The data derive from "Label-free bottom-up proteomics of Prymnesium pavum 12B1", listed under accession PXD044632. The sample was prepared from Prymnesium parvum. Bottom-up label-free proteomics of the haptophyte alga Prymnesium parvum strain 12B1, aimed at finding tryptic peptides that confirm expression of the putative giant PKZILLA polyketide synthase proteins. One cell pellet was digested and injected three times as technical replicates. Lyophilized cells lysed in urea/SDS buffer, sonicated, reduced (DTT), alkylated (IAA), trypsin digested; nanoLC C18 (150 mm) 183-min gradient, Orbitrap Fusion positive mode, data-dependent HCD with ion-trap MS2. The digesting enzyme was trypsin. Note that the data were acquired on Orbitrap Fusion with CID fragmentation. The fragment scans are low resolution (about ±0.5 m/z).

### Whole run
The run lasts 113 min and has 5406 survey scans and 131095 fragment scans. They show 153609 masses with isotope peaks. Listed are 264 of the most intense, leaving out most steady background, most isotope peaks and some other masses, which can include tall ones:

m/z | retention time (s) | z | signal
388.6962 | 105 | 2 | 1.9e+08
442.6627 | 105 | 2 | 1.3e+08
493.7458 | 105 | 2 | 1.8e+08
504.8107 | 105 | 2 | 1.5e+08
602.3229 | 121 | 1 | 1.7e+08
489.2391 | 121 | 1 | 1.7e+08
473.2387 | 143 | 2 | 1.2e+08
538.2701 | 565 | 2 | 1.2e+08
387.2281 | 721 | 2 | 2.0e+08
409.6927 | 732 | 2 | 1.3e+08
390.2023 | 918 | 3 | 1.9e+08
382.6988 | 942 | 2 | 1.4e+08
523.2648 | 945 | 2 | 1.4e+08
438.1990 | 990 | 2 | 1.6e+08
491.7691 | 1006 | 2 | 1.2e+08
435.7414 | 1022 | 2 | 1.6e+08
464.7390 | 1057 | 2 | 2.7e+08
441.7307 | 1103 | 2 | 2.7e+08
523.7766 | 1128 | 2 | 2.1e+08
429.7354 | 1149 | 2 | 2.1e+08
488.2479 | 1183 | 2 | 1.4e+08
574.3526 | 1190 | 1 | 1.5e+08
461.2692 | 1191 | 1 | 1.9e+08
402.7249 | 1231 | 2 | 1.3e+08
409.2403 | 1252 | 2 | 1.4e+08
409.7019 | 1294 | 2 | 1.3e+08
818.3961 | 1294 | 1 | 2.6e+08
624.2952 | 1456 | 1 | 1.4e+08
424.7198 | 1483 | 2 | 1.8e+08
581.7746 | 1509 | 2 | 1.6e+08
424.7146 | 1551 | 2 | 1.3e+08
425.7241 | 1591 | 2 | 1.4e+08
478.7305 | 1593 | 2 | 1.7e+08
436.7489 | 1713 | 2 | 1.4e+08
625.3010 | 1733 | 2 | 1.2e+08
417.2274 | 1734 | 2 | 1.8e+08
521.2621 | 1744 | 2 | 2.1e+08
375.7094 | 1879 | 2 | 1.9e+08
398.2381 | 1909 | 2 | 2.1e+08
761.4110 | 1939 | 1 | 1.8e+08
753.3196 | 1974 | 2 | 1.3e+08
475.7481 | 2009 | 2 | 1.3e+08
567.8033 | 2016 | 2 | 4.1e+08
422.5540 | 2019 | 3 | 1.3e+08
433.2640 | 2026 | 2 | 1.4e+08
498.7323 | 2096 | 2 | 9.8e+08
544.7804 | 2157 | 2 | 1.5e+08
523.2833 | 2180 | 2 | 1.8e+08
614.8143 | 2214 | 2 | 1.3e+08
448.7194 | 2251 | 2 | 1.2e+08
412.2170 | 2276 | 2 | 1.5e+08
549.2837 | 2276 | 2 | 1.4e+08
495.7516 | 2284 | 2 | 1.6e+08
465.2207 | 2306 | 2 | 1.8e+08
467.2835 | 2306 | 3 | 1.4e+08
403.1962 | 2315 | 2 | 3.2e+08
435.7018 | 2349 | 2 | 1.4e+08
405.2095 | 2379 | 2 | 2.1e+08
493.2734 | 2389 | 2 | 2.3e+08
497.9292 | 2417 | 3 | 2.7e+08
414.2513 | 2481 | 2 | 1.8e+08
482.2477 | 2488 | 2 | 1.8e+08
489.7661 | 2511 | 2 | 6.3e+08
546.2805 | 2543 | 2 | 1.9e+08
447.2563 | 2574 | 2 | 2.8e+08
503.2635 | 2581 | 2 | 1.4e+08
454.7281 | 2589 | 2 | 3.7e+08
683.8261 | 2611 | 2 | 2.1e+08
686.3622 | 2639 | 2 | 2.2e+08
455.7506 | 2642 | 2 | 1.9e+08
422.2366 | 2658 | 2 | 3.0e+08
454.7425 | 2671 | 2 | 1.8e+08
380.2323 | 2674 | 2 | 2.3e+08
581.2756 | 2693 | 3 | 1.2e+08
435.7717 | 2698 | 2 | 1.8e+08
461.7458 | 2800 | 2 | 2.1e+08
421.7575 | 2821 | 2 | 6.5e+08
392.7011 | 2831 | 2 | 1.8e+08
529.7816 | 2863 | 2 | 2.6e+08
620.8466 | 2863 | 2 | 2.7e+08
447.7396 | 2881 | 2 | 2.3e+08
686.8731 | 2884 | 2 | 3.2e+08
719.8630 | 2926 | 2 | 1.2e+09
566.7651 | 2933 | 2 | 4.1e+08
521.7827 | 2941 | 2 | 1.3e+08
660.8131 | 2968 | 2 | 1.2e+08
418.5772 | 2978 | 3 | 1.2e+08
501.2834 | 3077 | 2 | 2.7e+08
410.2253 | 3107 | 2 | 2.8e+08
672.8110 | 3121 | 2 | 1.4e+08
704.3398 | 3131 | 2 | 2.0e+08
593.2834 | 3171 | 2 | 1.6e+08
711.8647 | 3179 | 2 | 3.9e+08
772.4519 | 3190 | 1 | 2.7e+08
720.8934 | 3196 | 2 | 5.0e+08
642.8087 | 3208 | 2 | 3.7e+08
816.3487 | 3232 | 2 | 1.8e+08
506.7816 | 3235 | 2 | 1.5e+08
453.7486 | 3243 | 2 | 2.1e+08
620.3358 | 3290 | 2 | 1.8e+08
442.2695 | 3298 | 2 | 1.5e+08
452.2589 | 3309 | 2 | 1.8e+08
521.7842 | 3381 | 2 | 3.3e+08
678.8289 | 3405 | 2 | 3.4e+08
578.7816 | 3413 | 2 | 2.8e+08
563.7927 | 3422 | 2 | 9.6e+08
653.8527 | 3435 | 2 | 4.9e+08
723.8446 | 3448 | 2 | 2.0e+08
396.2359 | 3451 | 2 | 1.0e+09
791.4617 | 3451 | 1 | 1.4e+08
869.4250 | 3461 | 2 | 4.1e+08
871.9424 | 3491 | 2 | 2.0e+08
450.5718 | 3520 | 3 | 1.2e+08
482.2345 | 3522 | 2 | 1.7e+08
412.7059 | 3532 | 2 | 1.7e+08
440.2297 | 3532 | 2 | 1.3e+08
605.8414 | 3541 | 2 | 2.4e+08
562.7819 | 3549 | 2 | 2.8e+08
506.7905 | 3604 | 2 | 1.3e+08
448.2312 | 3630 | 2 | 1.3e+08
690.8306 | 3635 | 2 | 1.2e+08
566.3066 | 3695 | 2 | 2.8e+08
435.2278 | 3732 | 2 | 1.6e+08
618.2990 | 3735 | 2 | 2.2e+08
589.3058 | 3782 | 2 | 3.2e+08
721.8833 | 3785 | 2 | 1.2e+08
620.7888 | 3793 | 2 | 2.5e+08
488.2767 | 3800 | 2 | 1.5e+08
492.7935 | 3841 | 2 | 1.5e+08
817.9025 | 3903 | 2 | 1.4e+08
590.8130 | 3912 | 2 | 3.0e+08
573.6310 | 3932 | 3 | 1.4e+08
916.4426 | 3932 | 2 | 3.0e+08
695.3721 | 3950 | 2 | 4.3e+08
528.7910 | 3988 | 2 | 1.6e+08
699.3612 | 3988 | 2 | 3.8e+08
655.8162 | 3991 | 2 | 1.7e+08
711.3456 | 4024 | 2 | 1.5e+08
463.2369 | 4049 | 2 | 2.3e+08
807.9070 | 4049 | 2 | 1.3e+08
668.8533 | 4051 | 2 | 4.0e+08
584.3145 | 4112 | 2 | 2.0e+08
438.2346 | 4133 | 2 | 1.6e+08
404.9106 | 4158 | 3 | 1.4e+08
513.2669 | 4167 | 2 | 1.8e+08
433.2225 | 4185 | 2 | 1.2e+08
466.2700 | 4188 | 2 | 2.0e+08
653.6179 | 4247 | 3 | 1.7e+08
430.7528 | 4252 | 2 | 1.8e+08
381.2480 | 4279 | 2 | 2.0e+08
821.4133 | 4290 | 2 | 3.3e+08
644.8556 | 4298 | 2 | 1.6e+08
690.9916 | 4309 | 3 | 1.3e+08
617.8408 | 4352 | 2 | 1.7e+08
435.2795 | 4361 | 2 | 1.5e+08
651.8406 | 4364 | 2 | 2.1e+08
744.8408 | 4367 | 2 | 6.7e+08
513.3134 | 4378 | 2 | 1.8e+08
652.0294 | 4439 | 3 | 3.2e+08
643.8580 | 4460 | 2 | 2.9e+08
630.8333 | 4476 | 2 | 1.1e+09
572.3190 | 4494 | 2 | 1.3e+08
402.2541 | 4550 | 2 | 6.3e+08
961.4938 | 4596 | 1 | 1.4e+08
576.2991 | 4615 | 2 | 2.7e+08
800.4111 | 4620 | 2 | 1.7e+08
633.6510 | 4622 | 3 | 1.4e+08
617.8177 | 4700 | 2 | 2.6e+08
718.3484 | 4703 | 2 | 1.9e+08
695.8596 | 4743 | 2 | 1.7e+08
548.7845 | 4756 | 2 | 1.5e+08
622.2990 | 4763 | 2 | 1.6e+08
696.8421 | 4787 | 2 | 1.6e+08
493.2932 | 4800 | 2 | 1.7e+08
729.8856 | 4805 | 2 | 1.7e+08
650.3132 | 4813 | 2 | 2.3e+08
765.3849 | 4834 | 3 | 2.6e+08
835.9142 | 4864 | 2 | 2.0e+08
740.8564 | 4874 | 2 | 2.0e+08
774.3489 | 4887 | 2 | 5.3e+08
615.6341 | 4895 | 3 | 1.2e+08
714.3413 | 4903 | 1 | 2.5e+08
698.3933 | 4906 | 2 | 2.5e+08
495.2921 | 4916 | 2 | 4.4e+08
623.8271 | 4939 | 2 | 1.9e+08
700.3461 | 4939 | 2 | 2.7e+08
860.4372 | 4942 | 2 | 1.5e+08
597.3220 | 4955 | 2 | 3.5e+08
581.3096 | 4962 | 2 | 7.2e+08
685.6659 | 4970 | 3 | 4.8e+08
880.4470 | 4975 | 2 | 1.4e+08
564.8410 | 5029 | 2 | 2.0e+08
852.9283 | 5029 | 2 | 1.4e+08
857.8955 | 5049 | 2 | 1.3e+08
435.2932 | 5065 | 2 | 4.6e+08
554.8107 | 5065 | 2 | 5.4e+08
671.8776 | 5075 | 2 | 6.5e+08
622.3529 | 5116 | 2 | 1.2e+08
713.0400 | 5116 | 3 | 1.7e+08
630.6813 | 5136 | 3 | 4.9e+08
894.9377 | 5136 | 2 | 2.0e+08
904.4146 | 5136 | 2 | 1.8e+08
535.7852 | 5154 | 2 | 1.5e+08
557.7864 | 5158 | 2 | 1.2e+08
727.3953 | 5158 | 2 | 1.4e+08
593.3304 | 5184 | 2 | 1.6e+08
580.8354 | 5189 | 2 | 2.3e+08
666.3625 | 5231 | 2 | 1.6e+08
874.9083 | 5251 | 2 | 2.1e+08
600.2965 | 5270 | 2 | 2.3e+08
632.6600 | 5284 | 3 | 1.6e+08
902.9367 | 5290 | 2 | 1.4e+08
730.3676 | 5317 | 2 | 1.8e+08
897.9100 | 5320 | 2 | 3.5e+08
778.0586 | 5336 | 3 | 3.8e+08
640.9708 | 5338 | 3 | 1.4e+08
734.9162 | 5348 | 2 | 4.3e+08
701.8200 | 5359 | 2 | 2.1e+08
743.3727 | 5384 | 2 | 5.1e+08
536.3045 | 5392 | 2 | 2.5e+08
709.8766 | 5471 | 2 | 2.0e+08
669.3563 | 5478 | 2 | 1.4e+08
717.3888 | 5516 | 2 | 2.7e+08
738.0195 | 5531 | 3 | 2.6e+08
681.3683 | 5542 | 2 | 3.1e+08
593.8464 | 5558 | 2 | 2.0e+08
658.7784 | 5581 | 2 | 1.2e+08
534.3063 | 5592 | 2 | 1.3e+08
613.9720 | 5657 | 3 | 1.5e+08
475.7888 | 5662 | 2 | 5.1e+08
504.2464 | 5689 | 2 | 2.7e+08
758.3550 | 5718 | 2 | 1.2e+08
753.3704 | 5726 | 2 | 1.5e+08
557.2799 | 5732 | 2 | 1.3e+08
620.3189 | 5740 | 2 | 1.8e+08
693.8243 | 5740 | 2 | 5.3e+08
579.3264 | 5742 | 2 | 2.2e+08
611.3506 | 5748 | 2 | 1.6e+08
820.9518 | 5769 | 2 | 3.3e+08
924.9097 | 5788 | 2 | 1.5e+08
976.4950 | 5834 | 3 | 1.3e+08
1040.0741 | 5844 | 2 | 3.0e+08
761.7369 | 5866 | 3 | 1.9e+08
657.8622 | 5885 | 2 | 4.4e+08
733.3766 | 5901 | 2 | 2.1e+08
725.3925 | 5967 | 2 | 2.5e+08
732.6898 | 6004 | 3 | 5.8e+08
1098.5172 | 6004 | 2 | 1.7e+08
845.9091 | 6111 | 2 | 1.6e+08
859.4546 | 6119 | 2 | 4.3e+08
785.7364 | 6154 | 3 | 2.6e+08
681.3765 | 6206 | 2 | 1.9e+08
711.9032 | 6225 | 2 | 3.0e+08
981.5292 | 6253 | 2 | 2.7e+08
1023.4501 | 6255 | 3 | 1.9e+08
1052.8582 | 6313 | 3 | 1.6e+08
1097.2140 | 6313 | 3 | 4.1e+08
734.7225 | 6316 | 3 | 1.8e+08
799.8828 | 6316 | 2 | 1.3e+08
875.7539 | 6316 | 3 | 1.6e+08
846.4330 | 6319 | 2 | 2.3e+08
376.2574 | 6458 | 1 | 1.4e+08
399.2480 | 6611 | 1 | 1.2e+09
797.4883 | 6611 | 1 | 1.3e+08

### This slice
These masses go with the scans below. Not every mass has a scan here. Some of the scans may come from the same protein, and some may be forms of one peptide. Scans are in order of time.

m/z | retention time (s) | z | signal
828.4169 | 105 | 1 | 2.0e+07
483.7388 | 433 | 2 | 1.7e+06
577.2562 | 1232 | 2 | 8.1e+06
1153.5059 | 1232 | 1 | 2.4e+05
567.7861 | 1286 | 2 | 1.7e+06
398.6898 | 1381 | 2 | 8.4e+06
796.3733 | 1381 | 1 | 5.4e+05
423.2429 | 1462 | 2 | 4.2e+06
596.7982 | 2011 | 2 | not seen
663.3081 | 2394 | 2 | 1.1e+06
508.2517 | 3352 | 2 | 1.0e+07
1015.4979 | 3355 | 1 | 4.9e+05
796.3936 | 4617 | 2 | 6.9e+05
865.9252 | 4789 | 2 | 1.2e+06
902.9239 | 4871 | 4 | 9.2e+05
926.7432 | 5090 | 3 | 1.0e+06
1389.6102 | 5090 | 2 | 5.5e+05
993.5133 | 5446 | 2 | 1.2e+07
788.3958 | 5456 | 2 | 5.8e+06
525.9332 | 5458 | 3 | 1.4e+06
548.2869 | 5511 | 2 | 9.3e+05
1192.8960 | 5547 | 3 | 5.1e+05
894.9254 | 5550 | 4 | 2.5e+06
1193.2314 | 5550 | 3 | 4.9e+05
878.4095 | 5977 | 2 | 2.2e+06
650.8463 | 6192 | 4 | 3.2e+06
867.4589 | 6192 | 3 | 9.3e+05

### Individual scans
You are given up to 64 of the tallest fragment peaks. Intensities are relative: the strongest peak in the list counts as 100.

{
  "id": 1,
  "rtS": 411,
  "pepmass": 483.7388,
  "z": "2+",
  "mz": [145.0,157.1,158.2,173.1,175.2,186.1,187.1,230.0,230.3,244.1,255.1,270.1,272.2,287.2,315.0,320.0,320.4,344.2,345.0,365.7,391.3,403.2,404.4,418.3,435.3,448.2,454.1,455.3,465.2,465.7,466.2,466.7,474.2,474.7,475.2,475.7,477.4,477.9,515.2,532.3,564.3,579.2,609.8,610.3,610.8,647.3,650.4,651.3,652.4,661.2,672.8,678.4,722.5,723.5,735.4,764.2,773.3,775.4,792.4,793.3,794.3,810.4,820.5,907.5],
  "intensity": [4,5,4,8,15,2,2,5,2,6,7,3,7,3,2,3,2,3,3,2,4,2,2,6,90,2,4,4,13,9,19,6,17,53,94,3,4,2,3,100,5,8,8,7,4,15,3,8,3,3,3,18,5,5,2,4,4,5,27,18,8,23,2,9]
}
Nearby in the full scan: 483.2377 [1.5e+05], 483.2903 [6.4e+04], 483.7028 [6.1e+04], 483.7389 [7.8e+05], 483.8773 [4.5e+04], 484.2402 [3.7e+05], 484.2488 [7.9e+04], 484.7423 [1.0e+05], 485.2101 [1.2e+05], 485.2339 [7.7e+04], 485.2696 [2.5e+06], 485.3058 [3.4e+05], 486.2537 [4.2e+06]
Fragment assignments: y1 +R 175.2, y5 532.3, y6 +D 647.3, y7 +Y 810.4, b3 +RYD 435.3, b5 +GS 579.2, b6 +V 678.4, b7 +N 792.4, y1-H2O 157.1, y2-NH3 272.2, b3-NH3 418.3, b4-H2O 474.2, b7-NH3 775.4, a6 650.4, parent-H2O++ 474.7
Interpretation: RYDGSVNR (very high, 99%)
From: Nodulation protein E (AB1Y20_014637, A0AB34IBD7)

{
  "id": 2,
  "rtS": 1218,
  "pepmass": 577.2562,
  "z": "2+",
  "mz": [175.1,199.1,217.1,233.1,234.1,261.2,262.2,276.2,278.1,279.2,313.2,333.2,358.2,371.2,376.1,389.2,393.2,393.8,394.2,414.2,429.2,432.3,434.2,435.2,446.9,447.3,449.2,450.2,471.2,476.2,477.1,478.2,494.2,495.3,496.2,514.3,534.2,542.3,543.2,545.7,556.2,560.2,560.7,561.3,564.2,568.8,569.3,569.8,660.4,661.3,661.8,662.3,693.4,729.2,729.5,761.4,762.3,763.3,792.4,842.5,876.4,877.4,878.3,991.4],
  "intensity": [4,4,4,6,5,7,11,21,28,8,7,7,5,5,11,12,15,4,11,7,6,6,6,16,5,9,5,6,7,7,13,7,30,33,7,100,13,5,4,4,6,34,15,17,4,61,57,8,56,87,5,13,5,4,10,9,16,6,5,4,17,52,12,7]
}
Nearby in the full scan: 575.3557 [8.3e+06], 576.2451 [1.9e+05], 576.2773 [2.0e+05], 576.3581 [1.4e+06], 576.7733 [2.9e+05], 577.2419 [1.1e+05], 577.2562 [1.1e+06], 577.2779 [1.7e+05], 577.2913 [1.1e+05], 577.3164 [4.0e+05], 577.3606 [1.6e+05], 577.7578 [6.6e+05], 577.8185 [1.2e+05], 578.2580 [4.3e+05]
Fragment assignments: y1 +R 175.1, y2 +S 262.2, y3 +A 333.2, y4 +T 434.2, y6 +PE 660.4, y7 +T 761.4, y8 +D 876.4, b2 +YN 278.1, b3 +D 393.2, b4 +T 494.2, b2-NH3 261.2, b3-NH3 376.1, b4-H2O 476.2, b4-NH3 477.1
Interpretation: YNDTPETASR (very high, 99%)
From: Nodulation protein E (AB1Y20_014637, A0AB34IBD7)

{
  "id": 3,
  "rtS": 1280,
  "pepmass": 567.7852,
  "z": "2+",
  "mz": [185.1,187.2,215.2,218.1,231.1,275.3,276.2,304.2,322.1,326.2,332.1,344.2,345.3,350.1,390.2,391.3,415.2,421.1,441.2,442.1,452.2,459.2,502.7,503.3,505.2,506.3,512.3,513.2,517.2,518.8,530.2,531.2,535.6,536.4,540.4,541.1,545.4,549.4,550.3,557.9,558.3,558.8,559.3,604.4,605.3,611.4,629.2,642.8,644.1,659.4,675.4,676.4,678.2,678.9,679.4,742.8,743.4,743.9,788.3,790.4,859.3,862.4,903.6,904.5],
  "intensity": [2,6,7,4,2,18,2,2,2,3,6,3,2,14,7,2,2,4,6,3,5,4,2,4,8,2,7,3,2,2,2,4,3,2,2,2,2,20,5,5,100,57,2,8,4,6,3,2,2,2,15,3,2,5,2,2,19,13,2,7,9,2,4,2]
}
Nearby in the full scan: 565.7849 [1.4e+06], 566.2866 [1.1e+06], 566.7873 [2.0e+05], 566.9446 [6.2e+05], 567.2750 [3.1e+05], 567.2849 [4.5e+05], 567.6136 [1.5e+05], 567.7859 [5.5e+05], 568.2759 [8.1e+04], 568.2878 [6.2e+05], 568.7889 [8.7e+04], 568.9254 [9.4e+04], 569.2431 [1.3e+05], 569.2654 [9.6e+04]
Fragment assignments: y2 +KK 275.3, y3 +D 390.2, y4 +D 505.2, y5 +V 604.4, y6 +A 675.4, y7 +D 790.4, y8 +L 903.6, y9++ +T 502.7, b2 +ET 231.1, b3 +L 344.2, b4 +D 459.2, b5 +A 530.2, b8 +VDD 859.3, b3-H2O 326.2, b4-H2O 441.2, b5-H2O 512.3, b6-H2O 611.4, parent-H2O++ 558.3, y3 iso1 391.3, y4 iso1 506.3, b5-H2O iso1 513.2, y5 iso1 605.3, y6 iso1 676.4, y8 iso1 904.5
Interpretation: ETLDAVDDKK selected as M+1 (very high, 99%)
From: Nodulation protein E (AB1Y20_014637, A0AB34IBD7)

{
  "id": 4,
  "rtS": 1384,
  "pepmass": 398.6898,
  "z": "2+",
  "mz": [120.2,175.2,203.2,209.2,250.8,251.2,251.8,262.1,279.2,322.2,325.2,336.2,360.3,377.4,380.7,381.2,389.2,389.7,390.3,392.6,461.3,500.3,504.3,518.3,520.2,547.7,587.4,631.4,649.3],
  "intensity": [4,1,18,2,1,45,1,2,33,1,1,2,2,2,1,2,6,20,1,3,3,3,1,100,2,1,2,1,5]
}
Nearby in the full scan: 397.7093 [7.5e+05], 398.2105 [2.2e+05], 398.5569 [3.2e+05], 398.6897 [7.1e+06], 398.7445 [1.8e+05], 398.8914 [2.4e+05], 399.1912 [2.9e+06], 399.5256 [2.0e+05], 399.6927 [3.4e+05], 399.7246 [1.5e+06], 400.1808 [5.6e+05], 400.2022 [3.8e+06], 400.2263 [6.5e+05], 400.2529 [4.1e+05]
Fragment assignments: y1 +R 175.2, y3 +NA 360.3, y4 +T 461.3, y5 +G 518.3, y6 +M 649.3, b2 +FM 279.2, y5-H2O 500.3, a2 251.2, parent-H2O++ 389.7
Interpretation: FMGTNAR (very high, 99%)
From: Nodulation protein E (AB1Y20_014637, A0AB34IBD7)

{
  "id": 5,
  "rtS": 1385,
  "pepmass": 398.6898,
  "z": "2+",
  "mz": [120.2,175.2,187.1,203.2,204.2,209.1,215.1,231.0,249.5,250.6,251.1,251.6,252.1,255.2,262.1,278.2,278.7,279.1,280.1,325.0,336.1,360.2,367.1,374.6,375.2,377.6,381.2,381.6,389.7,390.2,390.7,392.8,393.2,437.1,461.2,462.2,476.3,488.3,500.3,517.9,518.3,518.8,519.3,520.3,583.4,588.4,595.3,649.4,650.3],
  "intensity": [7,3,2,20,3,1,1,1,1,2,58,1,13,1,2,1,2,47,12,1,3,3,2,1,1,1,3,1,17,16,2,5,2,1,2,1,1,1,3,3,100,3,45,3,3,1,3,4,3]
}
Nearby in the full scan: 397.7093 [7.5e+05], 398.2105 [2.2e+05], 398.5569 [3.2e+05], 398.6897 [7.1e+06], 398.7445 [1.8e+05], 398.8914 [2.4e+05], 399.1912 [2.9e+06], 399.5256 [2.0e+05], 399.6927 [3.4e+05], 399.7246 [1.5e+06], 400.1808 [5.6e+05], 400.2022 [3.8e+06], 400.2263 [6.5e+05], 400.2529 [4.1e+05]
The same precursor as scan 4 and at about the same time. The peaks in common include scan 4's b2, y1, y3, y4, y5 and y6.
Fragment assignments: y1 +R 175.2, y3 +NA 360.2, y4 +T 461.2, y5 +G 518.3, y6 +M 649.4, b2 +FM 279.1, b3 +G 336.1, y5-H2O 500.3, a2 251.1, parent-H2O++ 389.7
Interpretation: FMGTNAR (very high, 99%)
From: Nodulation protein E (AB1Y20_014637, A0AB34IBD7)

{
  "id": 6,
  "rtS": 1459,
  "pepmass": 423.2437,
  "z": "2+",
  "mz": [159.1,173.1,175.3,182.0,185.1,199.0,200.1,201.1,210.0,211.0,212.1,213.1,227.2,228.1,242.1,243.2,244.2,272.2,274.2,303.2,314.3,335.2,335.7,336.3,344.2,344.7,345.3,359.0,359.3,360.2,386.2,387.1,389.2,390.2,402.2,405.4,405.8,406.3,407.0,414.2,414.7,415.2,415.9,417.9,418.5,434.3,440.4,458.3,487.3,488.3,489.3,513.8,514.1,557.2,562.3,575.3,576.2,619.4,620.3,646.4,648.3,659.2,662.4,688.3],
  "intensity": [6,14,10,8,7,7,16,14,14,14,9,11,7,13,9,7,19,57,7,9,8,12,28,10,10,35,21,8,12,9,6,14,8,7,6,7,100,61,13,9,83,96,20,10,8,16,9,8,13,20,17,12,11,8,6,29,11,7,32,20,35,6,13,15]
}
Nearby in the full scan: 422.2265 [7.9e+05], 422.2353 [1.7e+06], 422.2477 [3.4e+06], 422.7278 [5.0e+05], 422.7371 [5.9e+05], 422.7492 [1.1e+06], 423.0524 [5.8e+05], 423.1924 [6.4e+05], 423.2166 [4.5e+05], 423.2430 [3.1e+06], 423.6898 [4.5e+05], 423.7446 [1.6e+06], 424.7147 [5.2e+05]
Fragment assignments: -
Interpretation: not identified

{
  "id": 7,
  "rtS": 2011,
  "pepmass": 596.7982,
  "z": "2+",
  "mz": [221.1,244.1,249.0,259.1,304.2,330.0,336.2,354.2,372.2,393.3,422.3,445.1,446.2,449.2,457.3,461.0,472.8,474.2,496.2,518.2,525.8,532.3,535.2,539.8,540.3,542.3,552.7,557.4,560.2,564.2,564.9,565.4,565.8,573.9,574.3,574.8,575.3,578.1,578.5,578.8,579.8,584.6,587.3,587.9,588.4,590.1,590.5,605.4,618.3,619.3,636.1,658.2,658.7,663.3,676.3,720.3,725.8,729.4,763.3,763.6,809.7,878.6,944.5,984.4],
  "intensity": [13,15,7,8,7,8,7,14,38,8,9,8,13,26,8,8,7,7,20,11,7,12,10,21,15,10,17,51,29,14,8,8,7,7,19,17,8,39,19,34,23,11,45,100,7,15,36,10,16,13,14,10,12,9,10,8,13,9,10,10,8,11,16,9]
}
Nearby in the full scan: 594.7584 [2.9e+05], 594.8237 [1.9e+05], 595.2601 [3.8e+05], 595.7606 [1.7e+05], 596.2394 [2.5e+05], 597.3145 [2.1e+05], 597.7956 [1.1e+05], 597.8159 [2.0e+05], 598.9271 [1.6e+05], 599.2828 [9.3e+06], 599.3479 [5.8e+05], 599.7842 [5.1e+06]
Fragment assignments: y5 557.4, y6 +T 658.2, y6++ 330.0, y7 +A 729.4, y9 +SQ 944.5, y9++ 472.8, b2 +TF 249.0, b3 +S 336.2, b5 +QA 535.2, y5-NH3 540.3, b4-H2O 446.2, b5-NH3 518.2, b6-H2O 618.3, a2 221.1, parent-H2O++ 587.9
Interpretation: TFSQATPTSPR (very high, 99%)
From: Polycystin cation channel PKD1/PKD2 domain-containing protein (AB1Y20_011488, A0AB34IG37)

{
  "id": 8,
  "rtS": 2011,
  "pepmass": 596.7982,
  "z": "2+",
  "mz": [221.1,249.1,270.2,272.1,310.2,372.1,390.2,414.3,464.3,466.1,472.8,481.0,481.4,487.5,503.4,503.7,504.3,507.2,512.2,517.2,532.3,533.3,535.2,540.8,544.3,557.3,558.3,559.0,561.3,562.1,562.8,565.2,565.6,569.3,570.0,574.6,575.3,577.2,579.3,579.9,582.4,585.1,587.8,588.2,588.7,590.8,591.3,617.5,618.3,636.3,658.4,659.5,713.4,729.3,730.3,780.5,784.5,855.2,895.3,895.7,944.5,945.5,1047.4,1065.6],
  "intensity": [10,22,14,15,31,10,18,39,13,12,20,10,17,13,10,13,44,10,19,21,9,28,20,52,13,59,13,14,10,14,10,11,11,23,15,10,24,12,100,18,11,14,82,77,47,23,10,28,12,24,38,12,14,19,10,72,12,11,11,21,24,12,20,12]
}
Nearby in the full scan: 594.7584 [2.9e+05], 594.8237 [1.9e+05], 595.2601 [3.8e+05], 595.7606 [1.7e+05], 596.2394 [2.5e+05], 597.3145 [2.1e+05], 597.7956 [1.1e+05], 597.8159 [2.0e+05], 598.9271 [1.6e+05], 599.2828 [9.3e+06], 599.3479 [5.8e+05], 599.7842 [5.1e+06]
Same precursor as scan 7 and at about the same time. Shared peaks include that scan's b2, y5, y6, y7, y9 and y9++.
Fragment assignments: y2 +PR 272.1, y5 +PTS 557.3, y6 +T 658.4, y7 +A 729.3, y9 +SQ 944.5, y9++ 472.8, b2 +TF 249.1, b4 +SQ 464.3, b6 +AT 636.3, b5-H2O 517.2, a2 221.1, parent-H2O++ 587.8, y5 iso1 558.3, y6 iso1 659.5, y7 iso1 730.3, y9 iso1 945.5
Interpretation: TFSQATPTSPR (very high, 99%)
From: Polycystin cation channel PKD1/PKD2 domain-containing protein (AB1Y20_011488, A0AB34IG37)

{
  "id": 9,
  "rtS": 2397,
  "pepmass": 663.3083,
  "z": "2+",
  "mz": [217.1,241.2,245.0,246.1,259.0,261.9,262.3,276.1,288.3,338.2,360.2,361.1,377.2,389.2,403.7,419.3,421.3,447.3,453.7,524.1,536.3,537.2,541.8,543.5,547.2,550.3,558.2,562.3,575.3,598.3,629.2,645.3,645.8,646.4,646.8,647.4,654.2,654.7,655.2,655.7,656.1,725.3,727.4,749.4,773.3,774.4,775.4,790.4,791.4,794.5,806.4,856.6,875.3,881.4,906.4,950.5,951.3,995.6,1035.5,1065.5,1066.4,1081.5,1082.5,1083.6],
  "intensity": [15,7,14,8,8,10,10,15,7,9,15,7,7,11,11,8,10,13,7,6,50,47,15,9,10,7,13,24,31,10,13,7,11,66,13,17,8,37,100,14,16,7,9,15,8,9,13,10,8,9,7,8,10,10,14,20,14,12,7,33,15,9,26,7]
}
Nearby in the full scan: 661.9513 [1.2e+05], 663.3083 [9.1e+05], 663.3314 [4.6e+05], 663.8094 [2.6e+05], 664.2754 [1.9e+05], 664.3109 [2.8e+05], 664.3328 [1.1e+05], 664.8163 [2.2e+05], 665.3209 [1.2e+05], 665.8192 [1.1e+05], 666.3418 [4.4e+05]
Fragment assignments: -
Interpretation: not identified

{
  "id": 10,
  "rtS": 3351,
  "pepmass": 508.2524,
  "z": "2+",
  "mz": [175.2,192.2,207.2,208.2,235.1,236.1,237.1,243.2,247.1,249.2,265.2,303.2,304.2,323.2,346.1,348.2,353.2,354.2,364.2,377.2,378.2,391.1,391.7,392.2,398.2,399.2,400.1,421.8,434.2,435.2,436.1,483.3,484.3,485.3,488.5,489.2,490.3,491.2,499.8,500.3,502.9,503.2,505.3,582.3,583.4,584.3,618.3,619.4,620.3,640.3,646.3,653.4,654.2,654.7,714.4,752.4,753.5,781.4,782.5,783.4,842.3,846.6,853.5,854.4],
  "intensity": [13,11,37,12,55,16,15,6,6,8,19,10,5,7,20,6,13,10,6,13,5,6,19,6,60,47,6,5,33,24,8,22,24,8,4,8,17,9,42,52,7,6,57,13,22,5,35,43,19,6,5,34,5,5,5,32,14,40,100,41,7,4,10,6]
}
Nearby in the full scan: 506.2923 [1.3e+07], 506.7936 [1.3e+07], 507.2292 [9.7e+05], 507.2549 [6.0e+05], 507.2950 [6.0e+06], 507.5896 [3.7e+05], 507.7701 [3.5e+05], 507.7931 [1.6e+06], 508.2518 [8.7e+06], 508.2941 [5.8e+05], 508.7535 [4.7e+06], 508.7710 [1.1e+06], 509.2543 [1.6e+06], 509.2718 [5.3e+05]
Fragment assignments: y1 +R 175.2, y2 +Q 303.2, y3 +M 434.2, y4 +A 505.3, y5 +I 618.3, y6 +Y 781.4, y6++ 391.7, b2 +YA 235.1, b3 +Y 398.2, b5 +IA 582.3, a2 207.2, a4 483.3
Interpretation: YAYIAMQR (very high, 99%)
From: Nodulation protein E (AB1Y20_014637, A0AB34IBD7)

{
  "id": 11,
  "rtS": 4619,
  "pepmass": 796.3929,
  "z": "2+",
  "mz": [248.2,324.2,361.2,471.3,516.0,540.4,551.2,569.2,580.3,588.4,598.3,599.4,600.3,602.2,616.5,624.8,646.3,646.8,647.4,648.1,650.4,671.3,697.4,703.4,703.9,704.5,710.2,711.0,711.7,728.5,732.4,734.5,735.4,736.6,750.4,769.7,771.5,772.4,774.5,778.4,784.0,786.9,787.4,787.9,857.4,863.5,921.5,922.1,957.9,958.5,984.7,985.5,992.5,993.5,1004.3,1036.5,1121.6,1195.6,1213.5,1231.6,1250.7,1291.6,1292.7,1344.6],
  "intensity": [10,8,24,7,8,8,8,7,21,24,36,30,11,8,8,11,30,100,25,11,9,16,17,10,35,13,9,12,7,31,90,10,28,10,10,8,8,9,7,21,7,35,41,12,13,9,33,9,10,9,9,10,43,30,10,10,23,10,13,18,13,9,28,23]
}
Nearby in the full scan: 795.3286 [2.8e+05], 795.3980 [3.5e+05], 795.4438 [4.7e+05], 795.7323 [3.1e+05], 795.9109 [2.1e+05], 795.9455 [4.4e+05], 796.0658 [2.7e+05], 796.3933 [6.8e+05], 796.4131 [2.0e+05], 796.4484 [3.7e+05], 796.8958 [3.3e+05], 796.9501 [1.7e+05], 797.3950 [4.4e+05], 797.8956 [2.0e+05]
Fragment assignments: y2 +TK 248.2, y3 +L 361.2, y5 +NI 588.4, y6 +M[+15.9949] 735.4, y8 +EG 921.5, y9 +A 992.5, y10 +E 1121.6, y11 +E 1250.7, y13++ +LV 732.4, b4 471.3, b5 +E 600.3, b6 +A 671.3, b8 +EG 857.4, b11 +M[+15.9949]NI 1231.6, b12 +L 1344.6, y7-H2O 774.5, b3-H2O 324.2, b11-H2O 1213.5, a7 772.4, parent-H2O++ 787.4, y6 iso1 736.6, y9 iso1 993.5
Interpretation: ELVEEAEGM[+15.9949]NILTK (very high, 98%)
From: Nodulation protein E (AB1Y20_014637, A0AB34IBD7)

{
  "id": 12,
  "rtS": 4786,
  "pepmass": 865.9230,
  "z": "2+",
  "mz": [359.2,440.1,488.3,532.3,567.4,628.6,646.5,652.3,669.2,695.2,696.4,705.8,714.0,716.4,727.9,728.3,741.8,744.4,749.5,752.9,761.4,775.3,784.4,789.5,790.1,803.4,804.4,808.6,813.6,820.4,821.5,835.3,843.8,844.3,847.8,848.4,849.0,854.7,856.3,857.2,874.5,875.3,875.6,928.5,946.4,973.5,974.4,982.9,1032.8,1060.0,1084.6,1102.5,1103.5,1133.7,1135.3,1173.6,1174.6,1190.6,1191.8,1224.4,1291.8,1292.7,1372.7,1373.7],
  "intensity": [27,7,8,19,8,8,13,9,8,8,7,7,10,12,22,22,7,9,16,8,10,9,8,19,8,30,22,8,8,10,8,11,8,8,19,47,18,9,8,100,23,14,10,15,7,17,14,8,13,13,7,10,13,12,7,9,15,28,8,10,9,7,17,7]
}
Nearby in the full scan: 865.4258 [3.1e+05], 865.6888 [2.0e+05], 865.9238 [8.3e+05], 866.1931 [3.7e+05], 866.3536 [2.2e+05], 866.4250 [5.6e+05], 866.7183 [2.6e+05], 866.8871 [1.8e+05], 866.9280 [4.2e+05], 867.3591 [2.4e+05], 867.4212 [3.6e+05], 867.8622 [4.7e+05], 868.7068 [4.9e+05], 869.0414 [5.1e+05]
Fragment assignments: y4 567.4, y6 +LQ 808.6, y9 +PNN 1133.7, y10 +G 1190.6, y11 +T 1291.8, y11++ 646.5, y12++ +Y 727.9, y13++ +L 784.4, b3 +YLY 440.1, y10-NH3 1173.6, parent-H2O++ 857.2
Interpretation: YLYTGPNNLQQYTR (very high, 99%)
From: Laccase (AB1Y20_003443, A0AB34JD17)

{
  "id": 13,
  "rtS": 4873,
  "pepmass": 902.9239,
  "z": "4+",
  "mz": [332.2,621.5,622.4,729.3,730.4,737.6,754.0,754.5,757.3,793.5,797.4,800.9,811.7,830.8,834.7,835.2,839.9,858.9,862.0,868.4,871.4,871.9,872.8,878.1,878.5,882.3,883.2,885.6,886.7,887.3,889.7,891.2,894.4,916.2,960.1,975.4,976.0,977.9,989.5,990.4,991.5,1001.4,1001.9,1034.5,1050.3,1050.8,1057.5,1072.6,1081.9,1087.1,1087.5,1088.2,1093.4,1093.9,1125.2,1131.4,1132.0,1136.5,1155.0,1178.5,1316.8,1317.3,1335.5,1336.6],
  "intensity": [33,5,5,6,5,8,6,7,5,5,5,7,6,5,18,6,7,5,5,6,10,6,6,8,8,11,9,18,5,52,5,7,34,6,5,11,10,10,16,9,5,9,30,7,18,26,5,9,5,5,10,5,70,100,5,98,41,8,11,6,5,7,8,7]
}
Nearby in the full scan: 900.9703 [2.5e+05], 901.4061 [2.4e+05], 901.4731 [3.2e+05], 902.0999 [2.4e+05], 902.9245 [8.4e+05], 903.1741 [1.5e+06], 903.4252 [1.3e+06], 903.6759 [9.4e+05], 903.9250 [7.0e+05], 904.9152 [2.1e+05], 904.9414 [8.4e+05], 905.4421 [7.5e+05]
Fragment assignments: y5 621.5, y9 989.5, y13 1335.5, y17++ 894.4, y18++ +Y 975.4, y21++ +PVD 1131.4, y25++ 1316.8, y25+++ 878.1, y28+++ +NAI 977.9, y29+++ +A 1001.4, y30+++ +M[+15.9949] 1050.3, y31+++ +E 1093.4, b3 +M[+15.9949]AI 332.2, b10 1034.5, y10-H2O 1072.6, b33+++ or y33+++ 1155.0, y9 iso1 990.4, y13 iso1 1336.6
Interpretation: M[+15.9949]AIEM[+15.9949]ANAIGGEKPVDYVNTHGTSTPVGDTMELK (very high, 99%)
From: Nodulation protein E (AB1Y20_014637, A0AB34IBD7)

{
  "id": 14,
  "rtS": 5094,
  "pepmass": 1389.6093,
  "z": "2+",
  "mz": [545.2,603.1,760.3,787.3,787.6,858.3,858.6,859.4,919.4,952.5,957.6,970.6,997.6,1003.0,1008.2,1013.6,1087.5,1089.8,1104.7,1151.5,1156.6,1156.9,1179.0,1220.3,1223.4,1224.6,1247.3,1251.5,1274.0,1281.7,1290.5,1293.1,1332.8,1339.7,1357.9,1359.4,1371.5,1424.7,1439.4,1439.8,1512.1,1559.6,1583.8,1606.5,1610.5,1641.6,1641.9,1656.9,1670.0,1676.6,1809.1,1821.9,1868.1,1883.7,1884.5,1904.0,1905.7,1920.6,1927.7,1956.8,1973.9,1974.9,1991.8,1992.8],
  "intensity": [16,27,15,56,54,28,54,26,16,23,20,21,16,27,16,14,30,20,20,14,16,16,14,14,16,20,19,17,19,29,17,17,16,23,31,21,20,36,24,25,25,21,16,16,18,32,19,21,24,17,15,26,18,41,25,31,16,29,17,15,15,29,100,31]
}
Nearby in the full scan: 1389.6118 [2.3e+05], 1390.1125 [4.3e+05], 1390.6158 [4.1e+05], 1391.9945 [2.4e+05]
Fragment assignments: y6 603.1, y8 +PS 787.3, y9 +A 858.6, y10 +V 957.6, y14 1439.8, y16 +SD 1641.6, y19 +GAN 1883.7, y25++ 1251.5, b9 952.5, b12 +ANS 1224.6, b15 +DGY 1559.6, b18 +DM[+15.9949]V 1920.6, b19 +A 1991.8, b19-H2O 1973.9, y9 iso1 859.4, y19 iso1 1884.5, b19 iso1 1992.8
Interpretation: IYGELVGYGANSDGYDM[+15.9949]VAPSGEGGQR (very high, 99%)
From: Nodulation protein E (AB1Y20_014637, A0AB34IBD7)

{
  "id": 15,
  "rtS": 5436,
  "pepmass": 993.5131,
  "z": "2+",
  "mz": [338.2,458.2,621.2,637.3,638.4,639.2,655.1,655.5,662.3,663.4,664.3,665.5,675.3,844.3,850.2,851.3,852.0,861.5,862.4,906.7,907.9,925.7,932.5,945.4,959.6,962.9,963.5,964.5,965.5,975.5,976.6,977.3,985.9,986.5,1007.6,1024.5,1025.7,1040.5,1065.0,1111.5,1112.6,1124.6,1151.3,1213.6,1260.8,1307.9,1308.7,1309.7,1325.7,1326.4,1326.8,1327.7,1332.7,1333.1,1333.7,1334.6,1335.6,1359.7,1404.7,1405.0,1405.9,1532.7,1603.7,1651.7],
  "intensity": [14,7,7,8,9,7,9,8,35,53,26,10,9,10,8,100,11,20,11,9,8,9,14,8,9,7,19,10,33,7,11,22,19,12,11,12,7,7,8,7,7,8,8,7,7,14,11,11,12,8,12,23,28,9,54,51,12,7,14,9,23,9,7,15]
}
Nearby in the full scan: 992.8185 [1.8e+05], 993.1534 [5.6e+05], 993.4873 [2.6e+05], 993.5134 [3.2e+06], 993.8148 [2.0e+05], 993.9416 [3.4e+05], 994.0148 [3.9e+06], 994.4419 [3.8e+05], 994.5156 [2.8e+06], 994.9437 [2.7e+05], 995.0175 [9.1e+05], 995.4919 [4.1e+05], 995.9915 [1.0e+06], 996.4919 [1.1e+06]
Fragment assignments: -
Interpretation: none found

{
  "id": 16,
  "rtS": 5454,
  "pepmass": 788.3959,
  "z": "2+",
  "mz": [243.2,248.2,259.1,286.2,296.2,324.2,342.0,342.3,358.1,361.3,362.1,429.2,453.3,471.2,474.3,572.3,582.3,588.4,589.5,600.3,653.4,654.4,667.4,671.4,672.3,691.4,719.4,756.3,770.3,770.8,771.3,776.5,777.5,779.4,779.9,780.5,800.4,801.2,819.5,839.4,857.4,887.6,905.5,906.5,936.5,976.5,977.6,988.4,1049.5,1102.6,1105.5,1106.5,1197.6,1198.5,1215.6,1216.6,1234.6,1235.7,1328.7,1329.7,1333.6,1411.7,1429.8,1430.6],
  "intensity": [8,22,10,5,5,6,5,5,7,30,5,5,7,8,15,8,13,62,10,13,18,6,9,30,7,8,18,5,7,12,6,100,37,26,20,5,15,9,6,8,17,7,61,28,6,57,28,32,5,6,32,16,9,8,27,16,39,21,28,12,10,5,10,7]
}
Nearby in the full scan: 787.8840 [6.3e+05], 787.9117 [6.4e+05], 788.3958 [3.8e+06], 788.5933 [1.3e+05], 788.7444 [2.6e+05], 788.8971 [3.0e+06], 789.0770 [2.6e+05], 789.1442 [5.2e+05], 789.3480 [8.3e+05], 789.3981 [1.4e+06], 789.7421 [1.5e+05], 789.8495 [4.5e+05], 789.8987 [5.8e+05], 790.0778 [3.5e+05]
Relative to scan 11, the neutral mass is about 15.99 Da lighter. Recurring here: scan 11's b4, b5, b6, b8, y2, y3 and y5. Moved by the same mass: scan 11's b11 to 1215.6, b12 to 1328.7, y6 to 719.4, y8 to 905.5, y9 to 976.5.
Fragment assignments: y2 +TK 248.2, y3 +L 361.3, y4 +I 474.3, y5 +N 588.4, y6 +M 719.4, y7 +G 776.5, y8 +E 905.5, y9 +A 976.5, y10 +E 1105.5, y11 +E 1234.6, y12 +V 1333.6, y12++ 667.4, b2 +EL 243.2, b3 +V 342.3, b4 +E 471.2, b5 +E 600.3, b6 +A 671.4, b7 +E 800.4, b8 +G 857.4, b9 +M 988.4, b10 +N 1102.6, b11 +I 1215.6, b12 +L 1328.7, b13 +T 1429.8, y8-H2O 887.6, b3-H2O 324.2, b5-H2O 582.3, b6-H2O 653.4, b8-H2O 839.4, b11-H2O 1197.6, b13-H2O 1411.7, a5 572.3, parent-H2O++ 779.4, y3 iso1 362.1, y5 iso1 589.5, b6-H2O iso1 654.4, b6 iso1 672.3, y7 iso1 777.5, y8 iso1 906.5, y9 iso1 977.6, y10 iso1 1106.5, b11 iso1 1216.6, y11 iso1 1235.7, b12 iso1 1329.7, b13 iso1 1430.6
Interpretation: ELVEEAEGMNILTK (very high, 99%)
From: Nodulation protein E (AB1Y20_014637, A0AB34IBD7)

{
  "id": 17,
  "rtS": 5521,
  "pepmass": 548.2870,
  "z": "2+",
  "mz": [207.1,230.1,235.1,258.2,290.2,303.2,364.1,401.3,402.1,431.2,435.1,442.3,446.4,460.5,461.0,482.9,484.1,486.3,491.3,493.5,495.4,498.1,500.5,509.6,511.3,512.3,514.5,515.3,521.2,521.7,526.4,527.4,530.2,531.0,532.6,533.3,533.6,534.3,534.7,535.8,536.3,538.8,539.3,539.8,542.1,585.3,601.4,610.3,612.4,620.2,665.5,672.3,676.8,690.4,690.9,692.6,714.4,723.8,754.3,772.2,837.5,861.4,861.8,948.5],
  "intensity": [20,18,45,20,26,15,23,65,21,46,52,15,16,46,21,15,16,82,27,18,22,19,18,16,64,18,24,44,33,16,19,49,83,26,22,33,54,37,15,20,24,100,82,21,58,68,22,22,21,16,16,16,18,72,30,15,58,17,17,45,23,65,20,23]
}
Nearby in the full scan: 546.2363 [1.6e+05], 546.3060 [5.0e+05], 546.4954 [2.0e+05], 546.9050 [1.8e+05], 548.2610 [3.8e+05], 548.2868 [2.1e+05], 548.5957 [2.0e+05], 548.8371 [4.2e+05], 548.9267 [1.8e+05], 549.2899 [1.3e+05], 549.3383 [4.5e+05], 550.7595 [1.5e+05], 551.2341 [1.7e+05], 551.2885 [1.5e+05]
Fragment assignments: y4 486.3, y5 +V 585.3, y6 +E 714.4, y7 +F 861.4, y7++ 431.2, y8 +S 948.5, b2 +FS 235.1, b4 +FE 511.3, b5 +V 610.3, y2-H2O 258.2, b3-H2O 364.1, a2 207.1, parent-H2O++ 539.3, b4 iso1 512.3
Interpretation: FSFEVPLEK (high, 90%)
From: Splicing factor Cactin (AB1Y20_023201, A0AB34JG14)

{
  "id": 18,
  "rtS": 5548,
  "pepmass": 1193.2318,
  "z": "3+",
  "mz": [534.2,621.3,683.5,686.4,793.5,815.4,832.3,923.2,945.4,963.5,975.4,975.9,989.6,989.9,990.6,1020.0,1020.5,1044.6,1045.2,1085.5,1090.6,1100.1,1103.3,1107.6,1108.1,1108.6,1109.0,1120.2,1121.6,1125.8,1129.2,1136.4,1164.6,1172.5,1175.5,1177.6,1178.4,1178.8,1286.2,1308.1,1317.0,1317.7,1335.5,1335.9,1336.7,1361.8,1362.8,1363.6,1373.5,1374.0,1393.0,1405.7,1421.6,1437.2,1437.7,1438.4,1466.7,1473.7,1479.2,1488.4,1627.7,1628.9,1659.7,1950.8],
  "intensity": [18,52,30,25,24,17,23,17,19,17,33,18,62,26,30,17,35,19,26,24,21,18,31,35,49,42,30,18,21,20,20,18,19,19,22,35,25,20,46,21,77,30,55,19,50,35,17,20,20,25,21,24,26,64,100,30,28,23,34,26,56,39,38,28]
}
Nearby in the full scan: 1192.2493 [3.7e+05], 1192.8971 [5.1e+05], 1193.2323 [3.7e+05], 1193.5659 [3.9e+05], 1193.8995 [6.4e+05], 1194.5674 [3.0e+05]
Fragment assignments: y5 621.3, y7 +GD 793.5, y9 +PV 989.6, y10 +T 1090.6, y11 +S 1177.6, y13 +GT 1335.5, y18++ 975.4, y25++ 1317.0, y26++ +I 1373.5, y30+++ 1045.2, y32+++ +IE 1125.8, b8 832.3, b16 1627.7, b21++ 1121.6, b27++ 1393.0, b28++ +G 1421.6, b30+++ +DT 1020.0, b32++ +ME 1659.7, y13-H2O 1317.7, b8-NH3 815.4, b9 or b18++ 945.4, y11 iso1 1178.4
Interpretation: MAIEMANAIGGEKPVDYVNTHGTSTPVGDTMELK selected as M+1 (low, 45%); alternatively MAIEMANAIGGEKPVDYVN[+0.9840]THGTSTPVGDTMELK (low, 40%)
A deamidated peptide is hard to tell from a heavier isotope of the unmodified one.
From: Nodulation protein E (AB1Y20_014637, A0AB34IBD7)

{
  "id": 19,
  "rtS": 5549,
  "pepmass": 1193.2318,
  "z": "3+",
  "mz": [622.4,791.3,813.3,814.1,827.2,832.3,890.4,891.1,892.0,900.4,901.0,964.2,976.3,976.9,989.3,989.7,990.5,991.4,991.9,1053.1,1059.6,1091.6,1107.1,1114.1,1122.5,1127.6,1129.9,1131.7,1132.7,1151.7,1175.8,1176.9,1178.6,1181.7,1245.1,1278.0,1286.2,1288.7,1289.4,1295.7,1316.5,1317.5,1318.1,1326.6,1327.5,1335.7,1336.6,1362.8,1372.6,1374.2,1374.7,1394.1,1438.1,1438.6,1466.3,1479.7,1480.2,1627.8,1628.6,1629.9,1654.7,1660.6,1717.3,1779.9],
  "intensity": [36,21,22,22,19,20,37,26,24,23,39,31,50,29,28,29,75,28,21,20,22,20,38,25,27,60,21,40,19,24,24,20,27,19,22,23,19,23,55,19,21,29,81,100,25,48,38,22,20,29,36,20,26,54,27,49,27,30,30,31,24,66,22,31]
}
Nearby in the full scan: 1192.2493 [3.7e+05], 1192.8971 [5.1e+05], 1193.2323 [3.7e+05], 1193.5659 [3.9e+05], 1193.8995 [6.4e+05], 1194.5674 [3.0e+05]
Fragment assignments: -
Interpretation: unknown

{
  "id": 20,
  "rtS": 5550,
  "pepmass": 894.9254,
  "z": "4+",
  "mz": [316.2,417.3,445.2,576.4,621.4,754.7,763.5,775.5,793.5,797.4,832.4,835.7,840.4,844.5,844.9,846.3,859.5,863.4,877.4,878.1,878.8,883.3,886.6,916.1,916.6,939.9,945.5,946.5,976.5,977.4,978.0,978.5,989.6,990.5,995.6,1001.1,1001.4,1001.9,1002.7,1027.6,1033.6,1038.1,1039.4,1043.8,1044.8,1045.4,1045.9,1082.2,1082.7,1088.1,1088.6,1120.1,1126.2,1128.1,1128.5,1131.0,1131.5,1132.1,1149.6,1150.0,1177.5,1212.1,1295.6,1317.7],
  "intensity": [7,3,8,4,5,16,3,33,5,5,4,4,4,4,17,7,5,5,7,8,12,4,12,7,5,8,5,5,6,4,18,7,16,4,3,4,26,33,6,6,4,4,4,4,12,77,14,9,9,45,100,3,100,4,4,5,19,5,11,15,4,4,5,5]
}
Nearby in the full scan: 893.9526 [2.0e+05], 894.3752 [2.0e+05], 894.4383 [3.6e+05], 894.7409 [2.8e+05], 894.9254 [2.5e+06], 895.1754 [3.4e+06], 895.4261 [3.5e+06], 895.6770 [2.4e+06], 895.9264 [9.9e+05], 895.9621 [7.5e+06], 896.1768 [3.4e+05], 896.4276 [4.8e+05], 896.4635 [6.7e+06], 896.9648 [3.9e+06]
Against scan 13, this peptide measures about 31.99 Da lighter. The peaks in common include that scan's y5, y9, y21++, y28+++ and y29+++.
Fragment assignments: y5 621.4, y7 +GD 793.5, y9 +PV 989.6, y11 +ST 1177.5, y16++ 844.5, y20++ 1082.7, y21++ +P 1131.5, y21+++ 754.7, y27+++ 939.9, y28+++ +N 978.0, y29+++ +A 1001.4, y31+++ +EM 1088.1, y33+++ +AI 1149.6, b3 +MAI 316.2, b4 +E 445.2, b5 +M 576.4, b8 +ANA 832.4, b22++ 1150.0, y13-H2O 1317.7, y30+++ or b20-NH3++ 1044.8, y9 iso1 990.5
Interpretation: MAIEMANAIGGEKPVDYVNTHGTSTPVGDTMELK (very high, 99%)
From: Nodulation protein E (AB1Y20_014637, A0AB34IBD7)

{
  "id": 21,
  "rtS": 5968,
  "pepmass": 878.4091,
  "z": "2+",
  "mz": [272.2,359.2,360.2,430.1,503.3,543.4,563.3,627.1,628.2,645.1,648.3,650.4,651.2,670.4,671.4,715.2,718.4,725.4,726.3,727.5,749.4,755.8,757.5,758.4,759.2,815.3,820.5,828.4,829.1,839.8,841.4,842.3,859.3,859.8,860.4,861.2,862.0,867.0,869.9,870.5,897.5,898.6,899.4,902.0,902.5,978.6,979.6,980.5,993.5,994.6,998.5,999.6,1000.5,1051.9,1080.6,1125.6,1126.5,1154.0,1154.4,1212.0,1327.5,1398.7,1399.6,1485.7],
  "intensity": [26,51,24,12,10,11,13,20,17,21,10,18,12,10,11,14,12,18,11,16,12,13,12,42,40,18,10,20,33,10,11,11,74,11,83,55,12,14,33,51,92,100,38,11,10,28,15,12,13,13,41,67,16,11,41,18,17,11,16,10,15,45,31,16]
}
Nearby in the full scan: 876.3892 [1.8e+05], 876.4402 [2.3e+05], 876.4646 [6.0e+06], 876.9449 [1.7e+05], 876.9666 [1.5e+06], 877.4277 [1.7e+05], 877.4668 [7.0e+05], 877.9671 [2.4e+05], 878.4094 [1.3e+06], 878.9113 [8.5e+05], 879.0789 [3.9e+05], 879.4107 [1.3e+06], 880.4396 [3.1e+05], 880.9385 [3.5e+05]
Fragment assignments: y2 +PR 272.2, y3 +S 359.2, y4 +A 430.1, y5 +I 543.4, y6 +Q 671.4, y8 +PE 897.5, y9 +T 998.5, b6 645.1, b7 +L 758.4, b8 +T 859.3, b6-H2O 627.1, b8-H2O 841.4
Interpretation: C[+39.9949]IEDSGLTPEQIASPR (low, 60%)
From: Nodulation protein E (AB1Y20_014637, A0AB34IBD7), if the peptide is right

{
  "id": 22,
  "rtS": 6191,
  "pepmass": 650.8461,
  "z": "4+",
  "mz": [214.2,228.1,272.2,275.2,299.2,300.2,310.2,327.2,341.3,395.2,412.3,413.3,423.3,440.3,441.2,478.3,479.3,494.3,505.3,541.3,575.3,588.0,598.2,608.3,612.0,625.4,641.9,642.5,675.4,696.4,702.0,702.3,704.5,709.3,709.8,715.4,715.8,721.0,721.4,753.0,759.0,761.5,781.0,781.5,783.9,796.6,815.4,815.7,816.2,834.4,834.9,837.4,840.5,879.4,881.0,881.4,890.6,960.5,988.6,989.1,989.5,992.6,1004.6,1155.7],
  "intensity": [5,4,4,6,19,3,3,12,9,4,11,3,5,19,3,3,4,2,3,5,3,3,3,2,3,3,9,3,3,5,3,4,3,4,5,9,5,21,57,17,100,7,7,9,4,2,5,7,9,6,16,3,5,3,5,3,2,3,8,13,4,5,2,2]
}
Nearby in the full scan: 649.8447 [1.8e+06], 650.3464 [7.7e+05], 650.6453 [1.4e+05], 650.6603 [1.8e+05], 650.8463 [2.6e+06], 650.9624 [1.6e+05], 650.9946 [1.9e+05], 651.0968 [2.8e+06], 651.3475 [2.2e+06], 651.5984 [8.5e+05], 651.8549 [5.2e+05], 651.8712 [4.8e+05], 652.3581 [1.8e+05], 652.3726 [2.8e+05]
Fragment assignments: y2 +KK 275.2, y4 +DD 505.3, y6 +AV 675.4, y9 +TLD 1004.6, y14++ 781.0, y15++ +I 837.4, y16++ +S 881.0, y19++ +GGT 988.6, y22+++ +LGQ 759.0, y25+++ +GGI 834.9, b3 +VGG 214.2, b4 +I 327.2, b5 +L 440.3, b7 +GQ 625.4, b10 +GGT 840.5, y22-H2O+++ 753.0, a4 299.2, a5 412.3, y21-H2O+++ or y21-NH3+++ 715.4, y21+++ or b9-H2O 721.4, b5 iso1 441.2
Interpretation: VGGILGQGGTSIADIKETLDAVDDKK (very high, 99%)
From: Nodulation protein E (AB1Y20_014637, A0AB34IBD7)

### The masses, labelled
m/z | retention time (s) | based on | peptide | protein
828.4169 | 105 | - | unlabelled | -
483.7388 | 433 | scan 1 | RYDGSVNR | Nodulation protein E (A0AB34IBD7)
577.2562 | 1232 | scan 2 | YNDTPETASR | Nodulation protein E (A0AB34IBD7)
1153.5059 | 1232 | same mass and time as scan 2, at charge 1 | YNDTPETASR | Nodulation protein E (A0AB34IBD7)
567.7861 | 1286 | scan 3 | ETLDAVDDKK selected as M+1 | Nodulation protein E (A0AB34IBD7)
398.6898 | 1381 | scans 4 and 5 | FMGTNAR | Nodulation protein E (A0AB34IBD7)
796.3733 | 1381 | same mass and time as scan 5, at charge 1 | FMGTNAR | Nodulation protein E (A0AB34IBD7)
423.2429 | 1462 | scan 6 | unlabelled | -
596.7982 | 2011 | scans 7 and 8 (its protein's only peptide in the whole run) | TFSQATPTSPR | Polycystin cation channel PKD1/PKD2 domain-containing protein (A0AB34IG37) (rests on one peptide)
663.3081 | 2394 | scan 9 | unlabelled | -
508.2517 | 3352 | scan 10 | YAYIAMQR | Nodulation protein E (A0AB34IBD7)
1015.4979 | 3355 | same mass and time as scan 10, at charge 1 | YAYIAMQR | Nodulation protein E (A0AB34IBD7)
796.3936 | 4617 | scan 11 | ELVEEAEGM[+15.9949]NILTK | Nodulation protein E (A0AB34IBD7)
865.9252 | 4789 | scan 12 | YLYTGPNNLQQYTR | Laccase (A0AB34JD17)
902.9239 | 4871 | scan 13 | M[+15.9949]AIEM[+15.9949]ANAIGGEKPVDYVNTHGTSTPVGDTMELK | Nodulation protein E (A0AB34IBD7)
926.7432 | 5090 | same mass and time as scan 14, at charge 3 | IYGELVGYGANSDGYDM[+15.9949]VAPSGEGGQR | Nodulation protein E (A0AB34IBD7)
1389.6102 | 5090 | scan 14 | IYGELVGYGANSDGYDM[+15.9949]VAPSGEGGQR | Nodulation protein E (A0AB34IBD7)
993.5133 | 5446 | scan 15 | unlabelled | -
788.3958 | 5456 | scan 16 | ELVEEAEGMNILTK | Nodulation protein E (A0AB34IBD7)
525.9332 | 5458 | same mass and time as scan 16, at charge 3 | ELVEEAEGMNILTK | Nodulation protein E (A0AB34IBD7)
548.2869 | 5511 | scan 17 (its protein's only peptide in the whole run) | FSFEVPLEK | Splicing factor Cactin (A0AB34JG14) (rests on one peptide)
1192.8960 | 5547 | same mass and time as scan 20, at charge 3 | MAIEMANAIGGEKPVDYVNTHGTSTPVGDTMELK | Nodulation protein E (A0AB34IBD7)
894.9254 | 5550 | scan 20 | MAIEMANAIGGEKPVDYVNTHGTSTPVGDTMELK | Nodulation protein E (A0AB34IBD7)
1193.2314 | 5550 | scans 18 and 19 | MAIEMANAIGGEKPVDYVNTHGTSTPVGDTMELK selected as M+1 (uncertain) | Nodulation protein E (A0AB34IBD7)
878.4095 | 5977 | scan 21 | C[+39.9949]IEDSGLTPEQIASPR (uncertain) | Nodulation protein E (A0AB34IBD7), if the peptide is right
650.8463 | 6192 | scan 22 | VGGILGQGGTSIADIKETLDAVDDKK | Nodulation protein E (A0AB34IBD7)
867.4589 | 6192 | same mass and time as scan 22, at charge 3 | VGGILGQGGTSIADIKETLDAVDDKK | Nodulation protein E (A0AB34IBD7)

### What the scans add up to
- Scans 1, 2, 3, 4, 5, 10, 11, 13, 14, 16, 18, 20 and 22: 9 peptides of Nodulation protein E (AB1Y20_014637, A0AB34IBD7). These scans cover residues 108-122, 139-164, 263-272, 305-331, 335-368 and 422-443 of its 465 residues. Scan 21 may belong here too.